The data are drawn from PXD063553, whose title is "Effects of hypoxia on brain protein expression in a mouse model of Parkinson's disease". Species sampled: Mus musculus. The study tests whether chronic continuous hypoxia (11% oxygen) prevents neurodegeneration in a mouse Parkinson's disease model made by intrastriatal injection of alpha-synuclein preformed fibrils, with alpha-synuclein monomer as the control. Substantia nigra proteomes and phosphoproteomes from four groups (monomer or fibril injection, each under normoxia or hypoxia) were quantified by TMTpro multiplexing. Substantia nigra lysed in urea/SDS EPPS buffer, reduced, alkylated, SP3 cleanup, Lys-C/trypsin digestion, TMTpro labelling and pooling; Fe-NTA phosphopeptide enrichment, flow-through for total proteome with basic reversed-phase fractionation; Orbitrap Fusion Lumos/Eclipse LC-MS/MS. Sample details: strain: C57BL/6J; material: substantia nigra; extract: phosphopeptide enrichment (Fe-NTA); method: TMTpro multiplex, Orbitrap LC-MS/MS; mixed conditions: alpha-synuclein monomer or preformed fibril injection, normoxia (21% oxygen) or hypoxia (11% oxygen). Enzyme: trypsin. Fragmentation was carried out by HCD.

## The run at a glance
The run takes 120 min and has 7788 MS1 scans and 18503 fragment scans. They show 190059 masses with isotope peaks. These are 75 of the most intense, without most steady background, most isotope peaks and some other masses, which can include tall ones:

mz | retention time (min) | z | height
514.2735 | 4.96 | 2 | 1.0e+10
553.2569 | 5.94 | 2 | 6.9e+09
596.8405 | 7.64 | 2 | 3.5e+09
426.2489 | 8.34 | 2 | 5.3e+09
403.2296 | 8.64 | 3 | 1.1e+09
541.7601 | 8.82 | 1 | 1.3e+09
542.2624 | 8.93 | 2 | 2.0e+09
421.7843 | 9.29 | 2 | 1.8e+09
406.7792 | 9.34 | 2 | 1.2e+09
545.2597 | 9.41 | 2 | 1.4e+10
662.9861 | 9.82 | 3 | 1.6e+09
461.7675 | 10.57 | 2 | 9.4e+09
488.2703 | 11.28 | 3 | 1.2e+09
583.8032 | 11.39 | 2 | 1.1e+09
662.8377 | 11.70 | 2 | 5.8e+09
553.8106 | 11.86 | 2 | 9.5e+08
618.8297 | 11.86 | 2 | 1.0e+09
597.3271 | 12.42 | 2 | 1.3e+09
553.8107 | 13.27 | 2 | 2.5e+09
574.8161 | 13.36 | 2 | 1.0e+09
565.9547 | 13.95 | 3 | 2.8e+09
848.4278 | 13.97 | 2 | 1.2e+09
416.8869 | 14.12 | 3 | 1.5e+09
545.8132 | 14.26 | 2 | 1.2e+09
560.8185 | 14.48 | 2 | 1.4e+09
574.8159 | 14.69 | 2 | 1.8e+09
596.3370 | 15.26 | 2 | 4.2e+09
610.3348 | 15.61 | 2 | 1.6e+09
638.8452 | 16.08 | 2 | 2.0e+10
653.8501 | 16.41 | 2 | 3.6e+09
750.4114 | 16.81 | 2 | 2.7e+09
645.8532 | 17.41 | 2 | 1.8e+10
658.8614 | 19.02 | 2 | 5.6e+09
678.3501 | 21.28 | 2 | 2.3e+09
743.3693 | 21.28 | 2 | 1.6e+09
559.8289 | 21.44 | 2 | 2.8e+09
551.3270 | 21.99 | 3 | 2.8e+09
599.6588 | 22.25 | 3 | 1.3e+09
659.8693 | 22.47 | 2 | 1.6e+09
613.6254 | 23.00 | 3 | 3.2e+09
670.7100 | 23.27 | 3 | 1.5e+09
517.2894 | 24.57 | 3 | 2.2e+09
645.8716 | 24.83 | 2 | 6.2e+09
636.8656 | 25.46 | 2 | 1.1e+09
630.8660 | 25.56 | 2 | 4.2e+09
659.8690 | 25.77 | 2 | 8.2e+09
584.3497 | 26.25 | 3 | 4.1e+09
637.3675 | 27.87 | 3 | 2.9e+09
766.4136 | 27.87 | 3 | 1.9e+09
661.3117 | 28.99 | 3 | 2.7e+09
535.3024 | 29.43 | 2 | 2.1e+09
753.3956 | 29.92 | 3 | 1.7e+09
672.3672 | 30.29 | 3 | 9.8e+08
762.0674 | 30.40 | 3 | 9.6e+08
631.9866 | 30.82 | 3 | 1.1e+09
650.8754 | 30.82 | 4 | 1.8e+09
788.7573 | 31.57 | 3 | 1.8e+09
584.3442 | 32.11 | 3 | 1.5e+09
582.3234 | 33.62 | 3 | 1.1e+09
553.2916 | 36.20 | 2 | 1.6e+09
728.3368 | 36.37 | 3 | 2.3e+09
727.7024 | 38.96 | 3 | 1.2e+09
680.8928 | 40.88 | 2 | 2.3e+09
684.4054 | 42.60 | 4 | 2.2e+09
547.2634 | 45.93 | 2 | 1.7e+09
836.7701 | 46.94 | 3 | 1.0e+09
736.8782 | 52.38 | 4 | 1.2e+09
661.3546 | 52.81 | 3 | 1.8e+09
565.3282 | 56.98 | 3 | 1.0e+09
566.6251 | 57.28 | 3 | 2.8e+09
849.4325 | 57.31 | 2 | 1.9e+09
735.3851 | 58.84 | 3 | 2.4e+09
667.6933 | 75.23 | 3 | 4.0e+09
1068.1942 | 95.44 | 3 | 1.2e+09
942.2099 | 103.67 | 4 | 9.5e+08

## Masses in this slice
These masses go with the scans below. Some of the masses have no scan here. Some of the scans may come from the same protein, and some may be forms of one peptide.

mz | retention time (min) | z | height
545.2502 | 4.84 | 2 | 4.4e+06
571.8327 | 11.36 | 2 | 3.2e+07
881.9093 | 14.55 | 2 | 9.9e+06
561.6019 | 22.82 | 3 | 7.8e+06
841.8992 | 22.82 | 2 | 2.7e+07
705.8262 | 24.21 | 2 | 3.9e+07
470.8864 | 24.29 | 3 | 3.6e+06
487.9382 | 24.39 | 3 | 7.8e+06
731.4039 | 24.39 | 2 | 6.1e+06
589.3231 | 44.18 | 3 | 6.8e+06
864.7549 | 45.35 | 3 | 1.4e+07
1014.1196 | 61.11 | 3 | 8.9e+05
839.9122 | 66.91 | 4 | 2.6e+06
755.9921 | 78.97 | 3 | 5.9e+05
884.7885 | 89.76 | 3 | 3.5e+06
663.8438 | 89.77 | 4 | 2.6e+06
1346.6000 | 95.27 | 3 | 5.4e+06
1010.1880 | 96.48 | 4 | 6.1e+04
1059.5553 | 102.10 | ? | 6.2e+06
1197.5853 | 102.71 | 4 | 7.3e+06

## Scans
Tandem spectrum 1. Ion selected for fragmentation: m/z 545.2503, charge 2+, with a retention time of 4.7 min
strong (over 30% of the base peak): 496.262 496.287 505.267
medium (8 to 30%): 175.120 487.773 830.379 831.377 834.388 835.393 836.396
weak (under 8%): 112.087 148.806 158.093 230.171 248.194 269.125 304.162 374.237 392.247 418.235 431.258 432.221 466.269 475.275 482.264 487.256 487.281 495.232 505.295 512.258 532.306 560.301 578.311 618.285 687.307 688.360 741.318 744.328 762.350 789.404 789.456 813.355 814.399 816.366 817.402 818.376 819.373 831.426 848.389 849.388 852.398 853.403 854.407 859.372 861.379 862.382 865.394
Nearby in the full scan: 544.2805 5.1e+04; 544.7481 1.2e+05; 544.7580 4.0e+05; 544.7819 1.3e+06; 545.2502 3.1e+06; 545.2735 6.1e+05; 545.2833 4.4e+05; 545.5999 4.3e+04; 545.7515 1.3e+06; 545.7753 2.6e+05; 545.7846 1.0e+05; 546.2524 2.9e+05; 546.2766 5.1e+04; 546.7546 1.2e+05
Putative IDs:
1. (tmtpro)-GS(ph)EGAER [0.85]
2. (tmtpro)-S(ph)GEGAER [0.15]
The order of two neighbouring residues is in doubt.
Labelled peaks (best match): 175.12 (y1 +R), 304.16 (y2 +E), 432.22 (y4 +GA), 158.09 (y1-NH3), 431.26 (b2-H3PO4), 560.30 (b3-H3PO4), 688.36 (b5-H3PO4), 817.40 (b6-H3PO4), 496.26 (precursor-H3PO4++), 112.09 (imm R-NH3)

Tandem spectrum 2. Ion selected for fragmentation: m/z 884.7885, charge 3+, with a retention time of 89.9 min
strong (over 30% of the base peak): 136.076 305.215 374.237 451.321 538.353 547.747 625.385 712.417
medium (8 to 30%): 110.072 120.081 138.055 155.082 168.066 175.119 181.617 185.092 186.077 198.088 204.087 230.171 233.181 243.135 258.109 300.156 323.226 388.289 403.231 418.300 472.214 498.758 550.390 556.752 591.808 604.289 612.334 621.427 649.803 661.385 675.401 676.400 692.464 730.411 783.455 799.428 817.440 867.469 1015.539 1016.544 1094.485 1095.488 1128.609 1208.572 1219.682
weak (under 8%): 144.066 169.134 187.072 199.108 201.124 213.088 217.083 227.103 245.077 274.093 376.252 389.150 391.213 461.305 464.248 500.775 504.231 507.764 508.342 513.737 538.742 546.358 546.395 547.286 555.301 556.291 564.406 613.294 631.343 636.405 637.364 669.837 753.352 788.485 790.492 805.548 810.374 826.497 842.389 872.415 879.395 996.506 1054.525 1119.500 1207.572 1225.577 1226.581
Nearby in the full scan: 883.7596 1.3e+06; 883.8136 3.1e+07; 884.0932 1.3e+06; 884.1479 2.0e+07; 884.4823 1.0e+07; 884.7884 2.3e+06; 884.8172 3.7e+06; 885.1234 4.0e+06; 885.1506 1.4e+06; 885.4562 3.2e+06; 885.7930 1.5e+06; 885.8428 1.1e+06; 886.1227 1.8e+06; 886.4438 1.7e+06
Putative IDs:
1. (tmtpro)-S(ph)PPSGSQSLLEGIMTASSSK(tmtpro) [0.98]
Labelled peaks: 451.32 (y1 +K(tmtpro)), 538.35 (y2 +S), 625.39 (y3 +S), 712.42 (y4 +S), 783.46 (y5 +A), 1015.54 (y7 +MT), 472.21 (b1 +(tmtpro)-S(ph)), 753.35 (b4 +PPS), 810.37 (b5 +G), 1225.58 (b9), 867.47 (y6-NH3), 799.43 (b6-H3PO4), 879.40 (b6-H2O), 1094.49 (b8-H2O), 1207.57 (b9-H2O), 300.16 (internal LEG), 305.22 (intact tag), 1016.54 (y7 isotope), 1095.49 (b8-H2O isotope), 1208.57 (b9-H2O isotope), 1226.58 (b9 isotope)

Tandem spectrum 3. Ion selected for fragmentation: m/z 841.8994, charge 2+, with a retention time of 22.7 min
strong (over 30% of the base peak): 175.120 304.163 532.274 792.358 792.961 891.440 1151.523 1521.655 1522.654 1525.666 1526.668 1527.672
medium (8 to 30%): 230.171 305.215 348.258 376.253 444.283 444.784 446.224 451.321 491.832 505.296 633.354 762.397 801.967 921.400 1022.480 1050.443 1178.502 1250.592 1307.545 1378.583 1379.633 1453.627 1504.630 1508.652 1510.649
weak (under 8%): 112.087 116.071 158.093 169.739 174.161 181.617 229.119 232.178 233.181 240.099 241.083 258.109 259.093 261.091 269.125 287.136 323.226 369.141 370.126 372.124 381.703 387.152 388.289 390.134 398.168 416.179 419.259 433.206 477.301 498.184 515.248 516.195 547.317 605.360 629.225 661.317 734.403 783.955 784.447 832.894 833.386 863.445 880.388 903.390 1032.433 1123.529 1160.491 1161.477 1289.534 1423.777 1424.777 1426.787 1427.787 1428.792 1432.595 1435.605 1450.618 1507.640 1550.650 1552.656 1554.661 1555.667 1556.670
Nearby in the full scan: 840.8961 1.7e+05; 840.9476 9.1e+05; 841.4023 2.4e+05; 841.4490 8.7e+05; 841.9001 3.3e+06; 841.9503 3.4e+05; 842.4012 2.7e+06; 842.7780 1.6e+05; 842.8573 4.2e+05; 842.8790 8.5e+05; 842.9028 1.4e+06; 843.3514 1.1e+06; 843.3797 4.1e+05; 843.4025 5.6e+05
Putative IDs:
1. (tmtpro)-AEQEEMEVEER [0.99]
Labelled peaks: 175.12 (y1 +R), 304.16 (y2 +E), 433.21 (y3 +E), 532.27 (y4 +V), 661.32 (y5 +E), 792.36 (y6 +M), 921.40 (y7 +E), 1050.44 (y8 +E), 1178.50 (y9 +Q), 1307.55 (y10 +E), 376.25 (b1 +(tmtpro)-A), 505.30 (b2 +E), 633.35 (b3 +Q), 762.40 (b4 +E), 891.44 (b5 +E), 1022.48 (b6 +M), 1151.52 (b7 +E), 1250.59 (b8 +V), 1379.63 (b9 +E), 158.09 (y1-NH3), 287.14 (y2-NH3), 416.18 (y3-NH3), 515.25 (y4-NH3), 903.39 (y7-H2O), 1032.43 (y8-H2O), 1160.49 (y9-H2O), 1161.48 (y9-NH3), 1289.53 (y10-H2O), 348.26 (a1), 477.30 (a2), 605.36 (a3), 734.40 (a4), 863.45 (a5), 1123.53 (a7), 832.89 (precursor-H2O++), 833.39 (precursor-NH3++), 229.12 (internal EV), 240.10 (internal EQ-H2O), 241.08 (internal EE-H2O), 258.11 (internal EQ), 259.09 (internal EE), 261.09 (internal EM), 369.14 (internal EQE-H2O), 372.12 (internal EEM-H2O), 387.15 (internal EQE), 390.13 (internal EEM), 516.20 (internal EQEE), 112.09 (imm R-NH3), 305.22 (intact tag)

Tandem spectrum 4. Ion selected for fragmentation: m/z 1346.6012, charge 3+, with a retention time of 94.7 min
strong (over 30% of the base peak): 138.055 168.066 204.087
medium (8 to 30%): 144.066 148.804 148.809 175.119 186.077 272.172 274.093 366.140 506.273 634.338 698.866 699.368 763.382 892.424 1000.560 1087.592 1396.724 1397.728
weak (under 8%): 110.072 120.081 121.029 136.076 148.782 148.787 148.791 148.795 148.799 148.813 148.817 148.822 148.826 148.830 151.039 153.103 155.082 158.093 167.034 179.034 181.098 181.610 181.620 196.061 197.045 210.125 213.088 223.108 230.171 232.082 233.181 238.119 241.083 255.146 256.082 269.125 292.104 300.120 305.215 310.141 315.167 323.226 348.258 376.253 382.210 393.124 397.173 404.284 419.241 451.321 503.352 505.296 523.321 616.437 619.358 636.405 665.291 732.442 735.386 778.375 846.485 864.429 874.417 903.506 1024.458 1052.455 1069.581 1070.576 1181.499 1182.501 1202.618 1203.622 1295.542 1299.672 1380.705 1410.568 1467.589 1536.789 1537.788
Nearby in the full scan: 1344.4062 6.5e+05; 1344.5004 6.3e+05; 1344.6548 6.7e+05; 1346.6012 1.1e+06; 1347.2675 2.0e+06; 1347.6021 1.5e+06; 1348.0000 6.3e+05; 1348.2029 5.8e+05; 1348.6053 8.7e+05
Putative IDs:
1. (tmtpro)-AEEEEC(cam)ENDGVGGSLLC(cam)SYGT(ph)PPDSPGNLLSFPR [0.65]
2. (tmtpro)-AEEEEC(cam)ENDGVGGSLLC(cam)S(ph)YGTPPDSPGNLLSFPR [0.15]
3. (tmtpro)-AEEEEC(cam)ENDGVGGS(ph)LLC(cam)SYGTPPDSPGNLLSFPR [0.15]
Positional isomers that this scan does not fully resolve.
Labelled peaks (best match): 175.12 (y1 +R), 272.17 (y2 +P), 419.24 (y3 +F), 210.13 (y3++), 506.27 (y4 +S), 619.36 (y5 +L), 732.44 (y6 +L), 846.49 (y7 +N), 903.51 (y8 +G), 1000.56 (y9 +P), 1087.59 (y10 +S), 1202.62 (y11 +D), 1299.67 (y12 +P), 1396.72 (y13 +P), 698.87 (y13++), 376.25 (b1 +(tmtpro)-A), 505.30 (b2 +E), 634.34 (b3 +E), 763.38 (b4 +E), 892.42 (b5 +E), 1052.46 (b6 +C(cam)), 1181.50 (b7 +E), 1295.54 (b8 +N), 1410.57 (b9 +D), 1467.59 (b10 +G), 158.09 (y1-NH3), 255.15 (y2-NH3), 1069.58 (y10-H2O), 1536.79 (y15-H3PO4), 874.42 (b5-H2O), 348.26 (a1), 735.39 (a4), 864.43 (a5), 1024.46 (a6), 269.13 (internal PGN), 300.12 (internal PDS), 310.14 (internal PPD), 315.17 (internal GGSL), 382.21 (internal PGNL), 397.17 (internal PPDS), 120.08 (imm F), 136.08 (imm Y), 305.22 (intact tag), 699.37 (y13++ isotope), 1070.58 (y10-H2O isotope), 1182.50 (b7 isotope), 1203.62 (y11 isotope), 1397.73 (y13 isotope), 1537.79 (y15-H3PO4 isotope)

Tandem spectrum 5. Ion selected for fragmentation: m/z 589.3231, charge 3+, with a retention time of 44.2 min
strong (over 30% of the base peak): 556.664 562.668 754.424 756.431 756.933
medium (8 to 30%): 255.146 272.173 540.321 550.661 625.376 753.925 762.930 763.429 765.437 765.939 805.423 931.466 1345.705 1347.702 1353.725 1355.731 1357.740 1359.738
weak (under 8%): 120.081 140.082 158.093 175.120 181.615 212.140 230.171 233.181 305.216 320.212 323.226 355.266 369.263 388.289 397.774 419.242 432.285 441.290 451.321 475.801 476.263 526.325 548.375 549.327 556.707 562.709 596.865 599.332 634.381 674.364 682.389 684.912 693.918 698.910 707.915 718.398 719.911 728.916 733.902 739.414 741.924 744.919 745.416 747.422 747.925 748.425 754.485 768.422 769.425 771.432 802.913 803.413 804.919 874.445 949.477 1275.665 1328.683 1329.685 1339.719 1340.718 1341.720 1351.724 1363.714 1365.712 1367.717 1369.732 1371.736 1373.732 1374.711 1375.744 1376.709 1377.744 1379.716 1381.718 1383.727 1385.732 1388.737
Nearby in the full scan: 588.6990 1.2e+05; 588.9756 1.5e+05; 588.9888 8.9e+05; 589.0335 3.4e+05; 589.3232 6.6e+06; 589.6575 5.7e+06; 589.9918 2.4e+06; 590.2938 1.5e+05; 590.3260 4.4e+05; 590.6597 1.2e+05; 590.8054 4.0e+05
Putative IDs:
1. (tmtpro)-K(tmtpro)GS(ph)SELGFPR [0.98]
Labelled peaks: 175.12 (y1 +R), 272.17 (y2 +P), 419.24 (y3 +F), 476.26 (y4 +G), 805.42 (y7 +SEL), 369.26 (b1++ +(tmtpro)-K(tmtpro)), 397.77 (b2++ +G), 674.36 (b7++), 158.09 (y1-NH3), 255.15 (y2-NH3), 874.45 (y8-H3PO4), 931.47 (y9-H3PO4), 432.29 (b3-H3PO4++), 475.80 (b4-H3PO4++), 540.32 (b5-H3PO4++), 596.87 (b6-H3PO4++), 625.38 (b7-H3PO4++), 698.91 (b8-H3PO4++), 556.66 (precursor-H3PO4+++), 120.08 (imm F), 305.22 (intact tag)

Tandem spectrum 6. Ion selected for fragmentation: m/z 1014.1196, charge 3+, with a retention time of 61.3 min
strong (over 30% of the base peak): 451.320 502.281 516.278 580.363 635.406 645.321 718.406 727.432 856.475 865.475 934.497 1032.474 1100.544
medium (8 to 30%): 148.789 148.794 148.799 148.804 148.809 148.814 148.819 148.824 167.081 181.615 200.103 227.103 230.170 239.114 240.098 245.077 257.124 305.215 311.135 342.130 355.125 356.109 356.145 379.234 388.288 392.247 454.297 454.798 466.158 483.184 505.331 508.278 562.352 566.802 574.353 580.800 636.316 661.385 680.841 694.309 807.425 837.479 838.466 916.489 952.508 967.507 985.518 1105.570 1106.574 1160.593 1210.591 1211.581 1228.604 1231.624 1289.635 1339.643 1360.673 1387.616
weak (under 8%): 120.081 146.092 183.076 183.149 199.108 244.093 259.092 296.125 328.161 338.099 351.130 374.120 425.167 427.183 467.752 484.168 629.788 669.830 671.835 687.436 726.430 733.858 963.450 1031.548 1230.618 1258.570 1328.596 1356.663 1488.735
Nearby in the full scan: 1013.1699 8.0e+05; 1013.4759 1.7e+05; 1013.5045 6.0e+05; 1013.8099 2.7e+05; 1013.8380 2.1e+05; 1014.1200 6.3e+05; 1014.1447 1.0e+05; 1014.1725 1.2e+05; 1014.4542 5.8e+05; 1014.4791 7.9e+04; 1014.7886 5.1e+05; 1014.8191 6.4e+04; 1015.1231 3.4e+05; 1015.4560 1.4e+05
Putative IDs:
1. (tmtpro)-SLS(ph)SGFS(ph)PEEAQQQDEEFEK(tmtpro) [0.60]
2. (tmtpro)-SLSS(ph)GFS(ph)PEEAQQQDEEFEK(tmtpro) [0.35]
Positional isomers that this scan does not fully resolve.
Labelled peaks (best match): 451.32 (y1 +K(tmtpro)), 580.36 (y2 +E), 727.43 (y3 +F), 856.48 (y4 +E), 985.52 (y5 +E), 1100.54 (y6 +D), 1228.60 (y7 +Q), 1356.66 (y8 +Q), 392.25 (b1 +(tmtpro)-S), 505.33 (b2 +L), 963.45 (b6), 562.35 (y2-H2O), 838.47 (y4-H2O), 967.51 (y5-H2O), 1210.59 (y7-H2O), 1211.58 (y7-NH3), 1339.64 (y8-NH3), 669.83 (y8-H2O++), 733.86 (y9-H2O++), 574.35 (b3-H3PO4), 661.39 (b4-H3PO4), 718.41 (b5-H3PO4), 865.48 (b6-H3PO4), 1032.47 (b7-H3PO4), 1258.57 (b9-H3PO4), 1387.62 (b10-H3PO4), 199.11 (internal PE-CO), 200.10 (internal AQ), 227.10 (internal PE), 244.09 (internal QD), 245.08 (internal DE), 257.12 (internal QQ), 259.09 (internal EE), 328.16 (internal AQQ), 356.11 (internal DEE-H2O), 356.15 (internal PEE), 374.12 (internal DEE), 427.18 (internal PEEA), 120.08 (imm F), 305.22 (intact tag)

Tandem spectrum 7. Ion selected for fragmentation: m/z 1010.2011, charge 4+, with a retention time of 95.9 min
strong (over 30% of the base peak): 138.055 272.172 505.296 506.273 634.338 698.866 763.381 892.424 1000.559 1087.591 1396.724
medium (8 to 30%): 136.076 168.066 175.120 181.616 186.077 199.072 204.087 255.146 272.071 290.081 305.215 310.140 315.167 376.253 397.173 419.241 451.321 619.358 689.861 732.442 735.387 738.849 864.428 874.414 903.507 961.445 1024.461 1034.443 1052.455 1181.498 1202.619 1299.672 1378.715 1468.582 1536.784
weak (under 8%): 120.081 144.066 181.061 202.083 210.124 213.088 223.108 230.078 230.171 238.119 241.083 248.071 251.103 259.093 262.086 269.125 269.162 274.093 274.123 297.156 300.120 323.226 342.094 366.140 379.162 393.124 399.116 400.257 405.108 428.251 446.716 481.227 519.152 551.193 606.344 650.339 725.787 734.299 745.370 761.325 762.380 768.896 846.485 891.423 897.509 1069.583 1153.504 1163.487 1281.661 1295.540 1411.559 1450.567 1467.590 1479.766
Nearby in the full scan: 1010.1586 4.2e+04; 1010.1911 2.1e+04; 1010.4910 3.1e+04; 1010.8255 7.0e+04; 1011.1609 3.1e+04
Putative IDs:
1. (tmtpro)-AEEEEC(cam)ENDGVGGSLLC(cam)SYGT(ph)PPDSPGNLLSFPR [0.90]
2. (tmtpro)-AEEEEC(cam)ENDGVGGS(ph)LLC(cam)SYGTPPDSPGNLLSFPR [0.05]
Positional isomers that this scan does not fully resolve.
Labelled peaks (best match): 175.12 (y1 +R), 272.17 (y2 +P), 419.24 (y3 +F), 210.12 (y3++), 506.27 (y4 +S), 619.36 (y5 +L), 732.44 (y6 +L), 846.49 (y7 +N), 903.51 (y8 +G), 1000.56 (y9 +P), 1087.59 (y10 +S), 1202.62 (y11 +D), 1299.67 (y12 +P), 650.34 (y12++), 1396.72 (y13 +P), 698.87 (y13++), 376.25 (b1 +(tmtpro)-A), 505.30 (b2 +E), 634.34 (b3 +E), 763.38 (b4 +E), 892.42 (b5 +E), 1052.46 (b6 +C(cam)), 1181.50 (b7 +E), 1295.54 (b8 +N), 1467.59 (b10 +DG), 255.15 (y2-NH3), 1069.58 (y10-H2O), 1281.66 (y12-H2O), 1378.72 (y13-H2O), 689.86 (y13-H2O++), 1479.77 (y14-H3PO4), 1536.78 (y15-H3PO4), 768.90 (y15-H3PO4++), 745.37 (b4-H2O), 874.41 (b5-H2O), 1034.44 (b6-H2O), 1163.49 (b7-H2O), 1450.57 (b10-NH3), 606.34 (a3), 735.39 (a4), 864.43 (a5), 1024.46 (a6), 1153.50 (a7), 202.08 (internal GGS), 213.09 (internal PD), 223.11 (internal SY-CO), 230.08 (internal ND), 241.08 (internal EE-H2O), 248.07 (internal C(cam)S), 251.10 (internal SY), 259.09 (internal EE), 262.09 (internal EC(cam)-CO), 269.13 (internal PGN), 272.07 (internal EC(cam)-H2O), 274.12 (internal LC(cam)), 290.08 (internal EC(cam)), 300.12 (internal PDS), 310.14 (internal PPD), 315.17 (internal GGSL), 397.17 (internal PPDS), 428.25 (internal NLLS), 519.15 (internal C(cam)END), 120.08 (imm F), 136.08 (imm Y), 305.22 (intact tag), 1468.58 (b10 isotope)

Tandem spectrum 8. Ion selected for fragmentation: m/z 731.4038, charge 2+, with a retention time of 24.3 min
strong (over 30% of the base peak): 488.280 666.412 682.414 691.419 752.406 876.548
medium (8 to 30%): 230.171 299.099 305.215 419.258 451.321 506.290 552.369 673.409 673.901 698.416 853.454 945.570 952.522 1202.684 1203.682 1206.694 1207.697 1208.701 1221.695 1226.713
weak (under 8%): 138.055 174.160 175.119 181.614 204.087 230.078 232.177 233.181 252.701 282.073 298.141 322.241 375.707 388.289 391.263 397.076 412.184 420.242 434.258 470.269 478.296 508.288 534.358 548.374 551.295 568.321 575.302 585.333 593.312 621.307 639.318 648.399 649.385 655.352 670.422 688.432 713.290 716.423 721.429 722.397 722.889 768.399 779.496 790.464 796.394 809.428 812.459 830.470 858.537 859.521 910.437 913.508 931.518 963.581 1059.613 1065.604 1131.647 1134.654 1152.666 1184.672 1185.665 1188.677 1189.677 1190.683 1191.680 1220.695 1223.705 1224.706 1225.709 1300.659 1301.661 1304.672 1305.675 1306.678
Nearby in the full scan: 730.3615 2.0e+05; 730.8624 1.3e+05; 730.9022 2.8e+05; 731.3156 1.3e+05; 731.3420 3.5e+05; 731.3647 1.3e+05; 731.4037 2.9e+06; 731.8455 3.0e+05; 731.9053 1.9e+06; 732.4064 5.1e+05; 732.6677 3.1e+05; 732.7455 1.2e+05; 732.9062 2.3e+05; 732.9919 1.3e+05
Putative IDs:
1. (tmtpro)-NS(ph)PINTK(tmtpro) [0.99]
Labelled peaks: 451.32 (y1 +K(tmtpro)), 552.37 (y2 +T), 666.41 (y3 +N), 779.50 (y4 +I), 876.55 (y5 +P), 419.26 (b1 +(tmtpro)-N), 796.39 (b4 +S(ph)PI), 910.44 (b5 +N), 534.36 (y2-H2O), 648.40 (y3-H2O), 649.39 (y3-NH3), 858.54 (y5-H2O), 859.52 (y5-NH3), 945.57 (y6-H3PO4), 488.28 (b2-H3PO4), 585.33 (b3-H3PO4), 698.42 (b4-H3PO4), 812.46 (b5-H3PO4), 913.51 (b6-H3PO4), 391.26 (a1), 768.40 (a4), 682.41 (precursor-H3PO4++), 722.40 (precursor-H2O++), 722.89 (precursor-NH3++), 305.22 (intact tag)

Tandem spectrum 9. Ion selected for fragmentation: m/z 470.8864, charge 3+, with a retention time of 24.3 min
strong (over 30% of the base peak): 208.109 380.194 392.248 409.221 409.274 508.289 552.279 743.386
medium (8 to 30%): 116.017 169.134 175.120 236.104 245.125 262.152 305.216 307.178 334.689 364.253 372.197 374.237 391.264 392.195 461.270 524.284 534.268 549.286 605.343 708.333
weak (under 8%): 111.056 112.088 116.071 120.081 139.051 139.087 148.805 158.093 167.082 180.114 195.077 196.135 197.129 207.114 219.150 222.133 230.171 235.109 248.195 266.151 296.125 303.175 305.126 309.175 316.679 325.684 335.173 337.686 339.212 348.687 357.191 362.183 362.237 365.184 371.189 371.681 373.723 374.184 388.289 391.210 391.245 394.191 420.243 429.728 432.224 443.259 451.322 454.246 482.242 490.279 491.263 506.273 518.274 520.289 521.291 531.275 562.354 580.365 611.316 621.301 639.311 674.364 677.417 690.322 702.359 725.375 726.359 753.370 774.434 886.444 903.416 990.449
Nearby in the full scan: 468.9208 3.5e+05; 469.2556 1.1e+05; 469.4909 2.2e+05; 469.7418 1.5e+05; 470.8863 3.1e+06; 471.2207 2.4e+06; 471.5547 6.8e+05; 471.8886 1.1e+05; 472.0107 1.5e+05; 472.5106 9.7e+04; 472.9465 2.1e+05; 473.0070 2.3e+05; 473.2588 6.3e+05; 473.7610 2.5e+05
Putative IDs:
1. (tmtpro)-SC(cam)SS(ph)PVFSR [0.99]
Labelled peaks: 175.12 (y1 +R), 262.15 (y2 +S), 409.22 (y3 +F), 508.29 (y4 +V), 605.34 (y5 +P), 303.18 (y5++), 392.25 (b1 +(tmtpro)-S), 552.28 (b2 +C(cam)), 639.31 (b3 +S), 158.09 (y1-NH3), 245.13 (y2-NH3), 391.21 (y3-H2O), 392.20 (y3-NH3), 490.28 (y4-H2O), 491.26 (y4-NH3), 674.36 (y6-H3PO4), 337.69 (y6-H3PO4++), 534.27 (b2-H2O), 621.30 (b3-H2O), 708.33 (b4-H3PO4), 364.25 (a1), 524.28 (a2), 611.32 (a3), 169.13 (internal PV-CO), 197.13 (internal PV), 207.11 (internal FS-CO), 235.11 (internal FS), 112.09 (imm R-NH3), 120.08 (imm F), 305.22 (intact tag)

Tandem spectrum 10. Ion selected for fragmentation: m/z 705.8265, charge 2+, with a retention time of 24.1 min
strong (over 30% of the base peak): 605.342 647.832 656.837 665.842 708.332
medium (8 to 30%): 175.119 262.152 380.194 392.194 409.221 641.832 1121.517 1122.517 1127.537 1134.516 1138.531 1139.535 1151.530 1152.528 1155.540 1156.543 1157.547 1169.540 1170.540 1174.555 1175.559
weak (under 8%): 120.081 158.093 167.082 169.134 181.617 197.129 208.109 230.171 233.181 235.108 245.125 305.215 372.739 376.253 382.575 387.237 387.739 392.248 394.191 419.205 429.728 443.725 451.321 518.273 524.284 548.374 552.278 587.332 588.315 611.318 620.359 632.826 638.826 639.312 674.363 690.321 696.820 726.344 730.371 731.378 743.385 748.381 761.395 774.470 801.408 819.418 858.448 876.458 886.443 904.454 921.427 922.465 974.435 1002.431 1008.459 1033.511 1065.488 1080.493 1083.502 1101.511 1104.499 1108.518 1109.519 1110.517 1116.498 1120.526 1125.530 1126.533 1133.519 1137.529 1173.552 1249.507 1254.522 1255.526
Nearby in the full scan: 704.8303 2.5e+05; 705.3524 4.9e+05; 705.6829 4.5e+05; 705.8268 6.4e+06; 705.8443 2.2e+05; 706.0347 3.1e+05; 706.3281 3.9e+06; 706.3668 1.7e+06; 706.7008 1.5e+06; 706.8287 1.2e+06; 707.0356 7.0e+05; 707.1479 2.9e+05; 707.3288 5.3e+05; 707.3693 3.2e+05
The same neutral mass as scan 9, at another charge and at about the same time. The peaks in common include that scan's b1, b2, b3, y1, y2, y3 and y5.
Putative IDs:
1. (tmtpro)-SC(cam)SS(ph)PVFSR [0.99]
Labelled peaks: 175.12 (y1 +R), 262.15 (y2 +S), 409.22 (y3 +F), 605.34 (y5 +PV), 392.25 (b1 +(tmtpro)-S), 552.28 (b2 +C(cam)), 639.31 (b3 +S), 1002.43 (b6 +S(ph)PV), 158.09 (y1-NH3), 245.13 (y2-NH3), 392.19 (y3-NH3), 587.33 (y5-H2O), 588.32 (y5-NH3), 674.36 (y6-H3PO4), 761.40 (y7-H3PO4), 921.43 (y8-H3PO4), 708.33 (b4-H3PO4), 904.45 (b6-H3PO4), 524.28 (a2), 611.32 (a3), 974.44 (a6), 656.84 (precursor-H3PO4++), 696.82 (precursor-H2O++), 120.08 (imm F), 305.22 (intact tag)

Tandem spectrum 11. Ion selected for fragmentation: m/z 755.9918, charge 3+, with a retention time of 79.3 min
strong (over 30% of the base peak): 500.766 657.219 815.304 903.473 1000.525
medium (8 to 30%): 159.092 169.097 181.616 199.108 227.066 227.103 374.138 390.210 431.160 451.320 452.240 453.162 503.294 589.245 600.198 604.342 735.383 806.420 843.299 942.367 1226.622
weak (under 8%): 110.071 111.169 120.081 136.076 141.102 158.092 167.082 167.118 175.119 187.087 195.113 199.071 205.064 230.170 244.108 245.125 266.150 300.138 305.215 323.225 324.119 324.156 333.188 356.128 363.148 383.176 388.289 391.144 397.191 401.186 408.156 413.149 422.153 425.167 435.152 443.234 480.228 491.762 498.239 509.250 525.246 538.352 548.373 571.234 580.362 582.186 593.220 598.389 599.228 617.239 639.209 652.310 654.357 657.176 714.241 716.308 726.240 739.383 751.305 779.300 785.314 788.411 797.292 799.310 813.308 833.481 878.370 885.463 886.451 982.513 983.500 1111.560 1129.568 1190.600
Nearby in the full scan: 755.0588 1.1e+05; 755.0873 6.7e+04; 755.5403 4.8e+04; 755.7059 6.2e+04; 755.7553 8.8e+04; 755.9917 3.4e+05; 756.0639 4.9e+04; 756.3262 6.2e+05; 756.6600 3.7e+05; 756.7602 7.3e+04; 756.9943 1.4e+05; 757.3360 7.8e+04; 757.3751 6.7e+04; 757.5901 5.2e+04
Putative IDs:
1. (ac)-S(ph)DPEM(ox)GWVPEPPAMTLGASR [0.99]
Labelled peaks: 175.12 (y1 +R), 333.19 (y3 +AS), 390.21 (y4 +G), 503.29 (y5 +L), 604.34 (y6 +T), 735.38 (y7 +M), 806.42 (y8 +A), 903.47 (y9 +P), 452.24 (y9++), 1000.53 (y10 +P), 500.77 (y10++), 1129.57 (y11 +E), 1226.62 (y12 +P), 158.09 (y1-NH3), 245.13 (y2-NH3), 788.41 (y8-H2O), 885.46 (y9-H2O), 886.45 (y9-NH3), 443.23 (y9-H2O++), 982.51 (y10-H2O), 983.50 (y10-NH3), 491.76 (y10-H2O++), 1111.56 (y11-H2O), 227.07 (b2-H3PO4), 324.12 (b3-H3PO4), 453.16 (b4-H3PO4), 600.20 (b5-H3PO4), 657.22 (b6-H3PO4), 843.30 (b7-H3PO4), 942.37 (b8-H3PO4), 141.10 (internal PA-CO), 167.12 (internal PP-CO), 169.10 (internal PA), 195.11 (internal PP), 199.11 (internal PE-CO), 205.06 (internal M(ox)G), 227.10 (internal PE), 244.11 (internal GW), 266.15 (internal PPA), 300.14 (internal PAM), 324.16 (internal PEP), 356.13 (internal PEM(ox)-H2O), 374.14 (internal PEM(ox)), 391.14 (internal M(ox)GW), 397.19 (internal PPAM), 401.19 (internal PAMT), 431.16 (internal PEM(ox)G), 498.24 (internal PPAMT), 617.24 (internal PEM(ox)GW), 716.31 (internal PEM(ox)GWV), 159.09 (imm W)

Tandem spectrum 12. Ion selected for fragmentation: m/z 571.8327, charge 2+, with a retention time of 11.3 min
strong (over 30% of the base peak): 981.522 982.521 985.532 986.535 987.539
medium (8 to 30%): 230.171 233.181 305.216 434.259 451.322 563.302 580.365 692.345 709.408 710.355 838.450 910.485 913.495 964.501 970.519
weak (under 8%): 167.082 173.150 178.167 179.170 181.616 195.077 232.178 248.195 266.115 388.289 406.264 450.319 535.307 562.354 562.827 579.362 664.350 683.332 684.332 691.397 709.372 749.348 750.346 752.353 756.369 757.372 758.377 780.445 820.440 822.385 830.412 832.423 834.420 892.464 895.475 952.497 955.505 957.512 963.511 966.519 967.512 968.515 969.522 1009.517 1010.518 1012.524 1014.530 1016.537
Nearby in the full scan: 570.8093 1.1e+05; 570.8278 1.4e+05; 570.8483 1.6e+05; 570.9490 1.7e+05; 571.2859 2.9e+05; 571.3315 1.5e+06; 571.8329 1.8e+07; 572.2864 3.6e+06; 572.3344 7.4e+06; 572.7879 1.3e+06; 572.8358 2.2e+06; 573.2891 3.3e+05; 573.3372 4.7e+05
Putative IDs: not identified

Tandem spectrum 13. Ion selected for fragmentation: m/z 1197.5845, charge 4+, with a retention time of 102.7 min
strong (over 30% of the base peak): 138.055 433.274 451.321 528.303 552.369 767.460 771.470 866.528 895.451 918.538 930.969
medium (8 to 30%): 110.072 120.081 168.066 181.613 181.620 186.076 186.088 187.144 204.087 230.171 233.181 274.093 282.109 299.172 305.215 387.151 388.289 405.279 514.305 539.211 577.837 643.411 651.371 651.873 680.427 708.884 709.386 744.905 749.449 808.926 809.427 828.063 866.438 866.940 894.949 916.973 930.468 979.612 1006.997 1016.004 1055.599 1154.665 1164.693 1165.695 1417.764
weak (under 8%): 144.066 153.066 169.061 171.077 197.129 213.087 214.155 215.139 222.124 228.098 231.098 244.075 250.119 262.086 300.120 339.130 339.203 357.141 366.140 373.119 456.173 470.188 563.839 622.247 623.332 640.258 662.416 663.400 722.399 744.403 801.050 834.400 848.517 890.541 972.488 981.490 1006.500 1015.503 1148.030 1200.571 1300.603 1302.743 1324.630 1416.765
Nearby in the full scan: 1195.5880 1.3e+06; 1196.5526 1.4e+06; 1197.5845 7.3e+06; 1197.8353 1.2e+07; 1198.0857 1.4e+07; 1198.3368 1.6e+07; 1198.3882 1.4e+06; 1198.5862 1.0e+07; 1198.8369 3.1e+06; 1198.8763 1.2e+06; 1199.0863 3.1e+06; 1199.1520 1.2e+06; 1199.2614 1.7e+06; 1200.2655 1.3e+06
Putative IDs:
1. (tmtpro)-QPLQFHVFDAEDGATS(ph)PSSDTFLGSTEC(cam)TLGQIVSQTK(tmtpro) [0.70]
2. (tmtpro)-QPLQFHVFDAEDGAT(ph)SPSSDTFLGSTEC(cam)TLGQIVSQTK(tmtpro) [0.10]
3. other [0.20]
Positional isomers that this scan does not fully resolve.
Labelled peaks (best match): 451.32 (y1 +K(tmtpro)), 552.37 (y2 +T), 680.43 (y3 +Q), 767.46 (y4 +S), 866.53 (y5 +V), 979.61 (y6 +I), 1164.69 (y8 +GQ), 433.27 (b1 +(tmtpro)-Q), 643.41 (b3 +PL), 771.47 (b4 +Q), 918.54 (b5 +F), 1055.60 (b6 +H), 528.30 (b6++), 1154.67 (b7 +V), 577.84 (b7++), 651.37 (b8++ +F), 1416.77 (b9 +D), 708.88 (b9++), 744.40 (b10++ +A), 808.93 (b11++ +E), 866.44 (b12++ +D), 894.95 (b13++ +G), 930.47 (b14++ +A), 662.42 (y3-H2O), 663.40 (y3-NH3), 749.45 (y4-H2O), 848.52 (y5-H2O), 1015.50 (b16-H3PO4++), 1148.03 (b18-NH3++), 405.28 (a1), 890.54 (a5), 186.09 (internal GQ), 187.14 (internal TL-CO), 197.13 (internal TL-H2O), 213.09 (internal TE-H2O), 215.14 (internal TL), 231.10 (internal TE), 244.08 (internal C(cam)T-H2O), 262.09 (internal C(cam)T), 299.17 (internal LGQ), 339.20 (internal PLQ), 387.15 (internal PSSD), 623.33 (internal PLQFH), 722.40 (internal PLQFHV), 110.07 (imm H), 120.08 (imm F), 305.22 (intact tag), 651.87 (b8++ isotope), 709.39 (b9++ isotope), 809.43 (b11++ isotope), 866.94 (b12++ isotope), 895.45 (b13++ isotope), 930.97 (b14++ isotope), 1016.00 (b16-H3PO4++ isotope), 1165.70 (y8 isotope), 1417.76 (b9 isotope)

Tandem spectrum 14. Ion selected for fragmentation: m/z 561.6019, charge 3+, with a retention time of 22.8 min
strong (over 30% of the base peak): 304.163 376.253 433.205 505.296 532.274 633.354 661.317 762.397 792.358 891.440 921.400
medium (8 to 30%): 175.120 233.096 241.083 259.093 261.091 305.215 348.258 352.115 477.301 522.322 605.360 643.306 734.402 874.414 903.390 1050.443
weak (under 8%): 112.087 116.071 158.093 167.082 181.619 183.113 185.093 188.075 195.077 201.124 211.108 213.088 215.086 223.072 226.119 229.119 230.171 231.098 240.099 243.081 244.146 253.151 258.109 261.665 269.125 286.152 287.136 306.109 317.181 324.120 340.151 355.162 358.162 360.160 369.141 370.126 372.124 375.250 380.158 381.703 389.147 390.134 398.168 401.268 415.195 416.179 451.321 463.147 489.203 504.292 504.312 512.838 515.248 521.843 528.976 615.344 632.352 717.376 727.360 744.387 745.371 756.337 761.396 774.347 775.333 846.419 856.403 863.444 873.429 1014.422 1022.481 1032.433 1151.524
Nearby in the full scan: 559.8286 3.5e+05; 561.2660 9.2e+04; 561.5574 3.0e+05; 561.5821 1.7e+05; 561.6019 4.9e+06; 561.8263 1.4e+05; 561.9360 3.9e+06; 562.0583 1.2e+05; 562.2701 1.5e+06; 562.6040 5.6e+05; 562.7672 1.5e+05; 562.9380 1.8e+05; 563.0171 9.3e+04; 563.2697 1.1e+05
The same neutral mass as scan 3, in a different charge state and at about the same time. The peaks in common include that scan's y1, y2, y3, y4, y5, y6, y7 and y8.
Putative IDs:
1. (tmtpro)-AEQEEMEVEER [0.99]
Labelled peaks: 175.12 (y1 +R), 304.16 (y2 +E), 433.21 (y3 +E), 532.27 (y4 +V), 661.32 (y5 +E), 792.36 (y6 +M), 921.40 (y7 +E), 1050.44 (y8 +E), 376.25 (b1 +(tmtpro)-A), 505.30 (b2 +E), 633.35 (b3 +Q), 762.40 (b4 +E), 891.44 (b5 +E), 1022.48 (b6 +M), 1151.52 (b7 +E), 158.09 (y1-NH3), 286.15 (y2-H2O), 287.14 (y2-NH3), 415.20 (y3-H2O), 416.18 (y3-NH3), 515.25 (y4-NH3), 643.31 (y5-H2O), 774.35 (y6-H2O), 775.33 (y6-NH3), 903.39 (y7-H2O), 1032.43 (y8-H2O), 615.34 (b3-H2O), 744.39 (b4-H2O), 745.37 (b4-NH3), 873.43 (b5-H2O), 874.41 (b5-NH3), 348.26 (a1), 477.30 (a2), 605.36 (a3), 734.40 (a4), 863.44 (a5), 201.12 (internal EV-CO), 211.11 (internal EV-H2O), 229.12 (internal EV), 231.10 (internal EE-CO), 233.10 (internal EM-CO), 240.10 (internal EQ-H2O), 241.08 (internal EE-H2O), 243.08 (internal EM-H2O), 258.11 (internal EQ), 259.09 (internal EE), 261.09 (internal EM), 340.15 (internal EVE-H2O), 358.16 (internal EVE), 360.16 (internal MEV), 372.12 (internal EEM-H2O), 390.13 (internal EEM), 489.20 (internal EMEV), 112.09 (imm R-NH3), 305.22 (intact tag)

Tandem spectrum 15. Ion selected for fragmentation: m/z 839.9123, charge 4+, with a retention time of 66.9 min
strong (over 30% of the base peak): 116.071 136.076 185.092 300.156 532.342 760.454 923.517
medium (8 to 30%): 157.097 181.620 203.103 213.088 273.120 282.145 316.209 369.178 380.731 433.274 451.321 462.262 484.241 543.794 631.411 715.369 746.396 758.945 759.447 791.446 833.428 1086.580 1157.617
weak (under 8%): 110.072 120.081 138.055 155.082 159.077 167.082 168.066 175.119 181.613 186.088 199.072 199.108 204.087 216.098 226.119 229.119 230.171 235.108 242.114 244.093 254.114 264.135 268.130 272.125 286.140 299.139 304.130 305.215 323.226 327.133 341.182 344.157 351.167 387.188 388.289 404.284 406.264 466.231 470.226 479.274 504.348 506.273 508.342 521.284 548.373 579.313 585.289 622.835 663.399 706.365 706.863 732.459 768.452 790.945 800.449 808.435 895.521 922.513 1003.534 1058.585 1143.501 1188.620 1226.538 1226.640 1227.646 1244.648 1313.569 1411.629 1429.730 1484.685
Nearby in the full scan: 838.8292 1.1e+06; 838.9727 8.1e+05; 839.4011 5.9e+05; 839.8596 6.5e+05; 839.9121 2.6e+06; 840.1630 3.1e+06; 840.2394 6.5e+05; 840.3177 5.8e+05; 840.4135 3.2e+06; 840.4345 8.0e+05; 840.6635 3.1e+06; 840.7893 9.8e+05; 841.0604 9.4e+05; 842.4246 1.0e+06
Putative IDs:
1. (tmtpro)-QVVEYYASQGIS(ph)PGAPRPSTPAMTPSPSP [0.55]
2. (tmtpro)-QVVEYYASQGISPGAPRPST(ph)PAMTPSPSP [0.25]
3. (tmtpro)-QVVEYYASQGISPGAPRPS(ph)TPAMTPSPSP [0.15]
Positional isomers that this scan does not fully resolve.
Labelled peaks (best match): 116.07 (y1 +P), 203.10 (y2 +S), 300.16 (y3 +P), 387.19 (y4 +S), 484.24 (y5 +P), 585.29 (y6 +T), 433.27 (b1 +(tmtpro)-Q), 532.34 (b2 +V), 631.41 (b3 +V), 760.45 (b4 +E), 923.52 (b5 +Y), 1086.58 (b6 +Y), 1157.62 (b7 +A), 1244.65 (b8 +S), 1429.73 (b10 +QG), 185.09 (y2-H2O), 282.15 (y3-H2O), 369.18 (y4-H2O), 466.23 (y5-H2O), 1226.64 (b8-H2O), 504.35 (a2), 732.46 (a4), 895.52 (a5), 1058.59 (a6), 155.08 (internal PG), 159.08 (internal AS), 186.09 (internal QG), 199.11 (internal TP), 216.10 (internal SQ), 226.12 (internal PGA), 229.12 (internal VE), 235.11 (internal YA), 254.11 (internal SPS-H2O), 268.13 (internal PST-H2O), 272.13 (internal SPS), 273.12 (internal SQG), 286.14 (internal PST), 299.14 (internal YY-CO), 327.13 (internal YY), 344.16 (internal ASQG), 479.27 (internal PGAPR), 136.08 (imm Y), 305.22 (intact tag), 1227.65 (b8-H2O isotope)

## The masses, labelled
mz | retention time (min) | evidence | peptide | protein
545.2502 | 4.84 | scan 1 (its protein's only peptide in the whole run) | (tmtpro)-GS(ph)EGAER | Prrc2b (rests on one peptide)
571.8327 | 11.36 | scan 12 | unknown | -
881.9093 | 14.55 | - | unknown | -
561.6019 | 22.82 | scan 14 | (tmtpro)-AEQEEMEVEER | Pip4k2b
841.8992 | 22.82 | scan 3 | (tmtpro)-AEQEEMEVEER | Pip4k2b
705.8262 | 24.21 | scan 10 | (tmtpro)-SC(cam)SS(ph)PVFSR | Cpne6
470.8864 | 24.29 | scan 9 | (tmtpro)-SC(cam)SS(ph)PVFSR | Cpne6
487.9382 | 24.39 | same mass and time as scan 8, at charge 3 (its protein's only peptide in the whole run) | (tmtpro)-NS(ph)PINTK(tmtpro) | Arpc5l (rests on one peptide)
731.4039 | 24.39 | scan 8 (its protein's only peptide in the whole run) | (tmtpro)-NS(ph)PINTK(tmtpro) | Arpc5l (rests on one peptide)
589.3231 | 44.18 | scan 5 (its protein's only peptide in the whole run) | (tmtpro)-K(tmtpro)GS(ph)SELGFPR | Rnf208 (rests on one peptide)
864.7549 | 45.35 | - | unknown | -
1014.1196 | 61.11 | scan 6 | (tmtpro)-SLS(ph)SGFS(ph)PEEAQQQDEEFEK(tmtpro) (site uncertain) | Tnks1bp1
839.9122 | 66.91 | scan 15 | (tmtpro)-QVVEYYASQGIS(ph)PGAPRPSTPAMTPSPSP (site uncertain) | Cpne6
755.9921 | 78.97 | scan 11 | (ac)-S(ph)DPEM(ox)GWVPEPPAMTLGASR | Cpne6
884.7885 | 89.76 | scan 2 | (tmtpro)-S(ph)PPSGSQSLLEGIMTASSSK(tmtpro) | Tnks1bp1
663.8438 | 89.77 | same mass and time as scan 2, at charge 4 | (tmtpro)-S(ph)PPSGSQSLLEGIMTASSSK(tmtpro) | Tnks1bp1
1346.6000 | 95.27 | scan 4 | (tmtpro)-AEEEEC(cam)ENDGVGGSLLC(cam)SYGT(ph)PPDSPGNLLSFPR (site uncertain) | Pip4k2b
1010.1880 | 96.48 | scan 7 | (tmtpro)-AEEEEC(cam)ENDGVGGSLLC(cam)SYGT(ph)PPDSPGNLLSFPR (site uncertain) | Pip4k2b
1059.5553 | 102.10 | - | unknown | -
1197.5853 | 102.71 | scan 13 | (tmtpro)-QPLQFHVFDAEDGATS(ph)PSSDTFLGSTEC(cam)TLGQIVSQTK(tmtpro) (uncertain) | Cpne6, if the peptide is right

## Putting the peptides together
- Scans 2 and 6: 2 peptides of 182 kDa tankyrase-1-binding protein (Tnks1bp1, P58871). These scans cover residues 974-993 and 1437-1456 of its 1720 residues.
- Scans 3, 4, 7 and 14: 2 peptides of Phosphatidylinositol 5-phosphate 4-kinase type-2 beta (Pip4k2b, Q80XI4). These scans cover residues 291-335 of its 416 residues.
- Scans 9, 10, 11 and 15: 3 peptides of Copine-6 (Cpne6, Q9Z140). These scans cover residues 2-21, 65-73 and 529-557 of its 557 residues. Scan 13 may belong here too.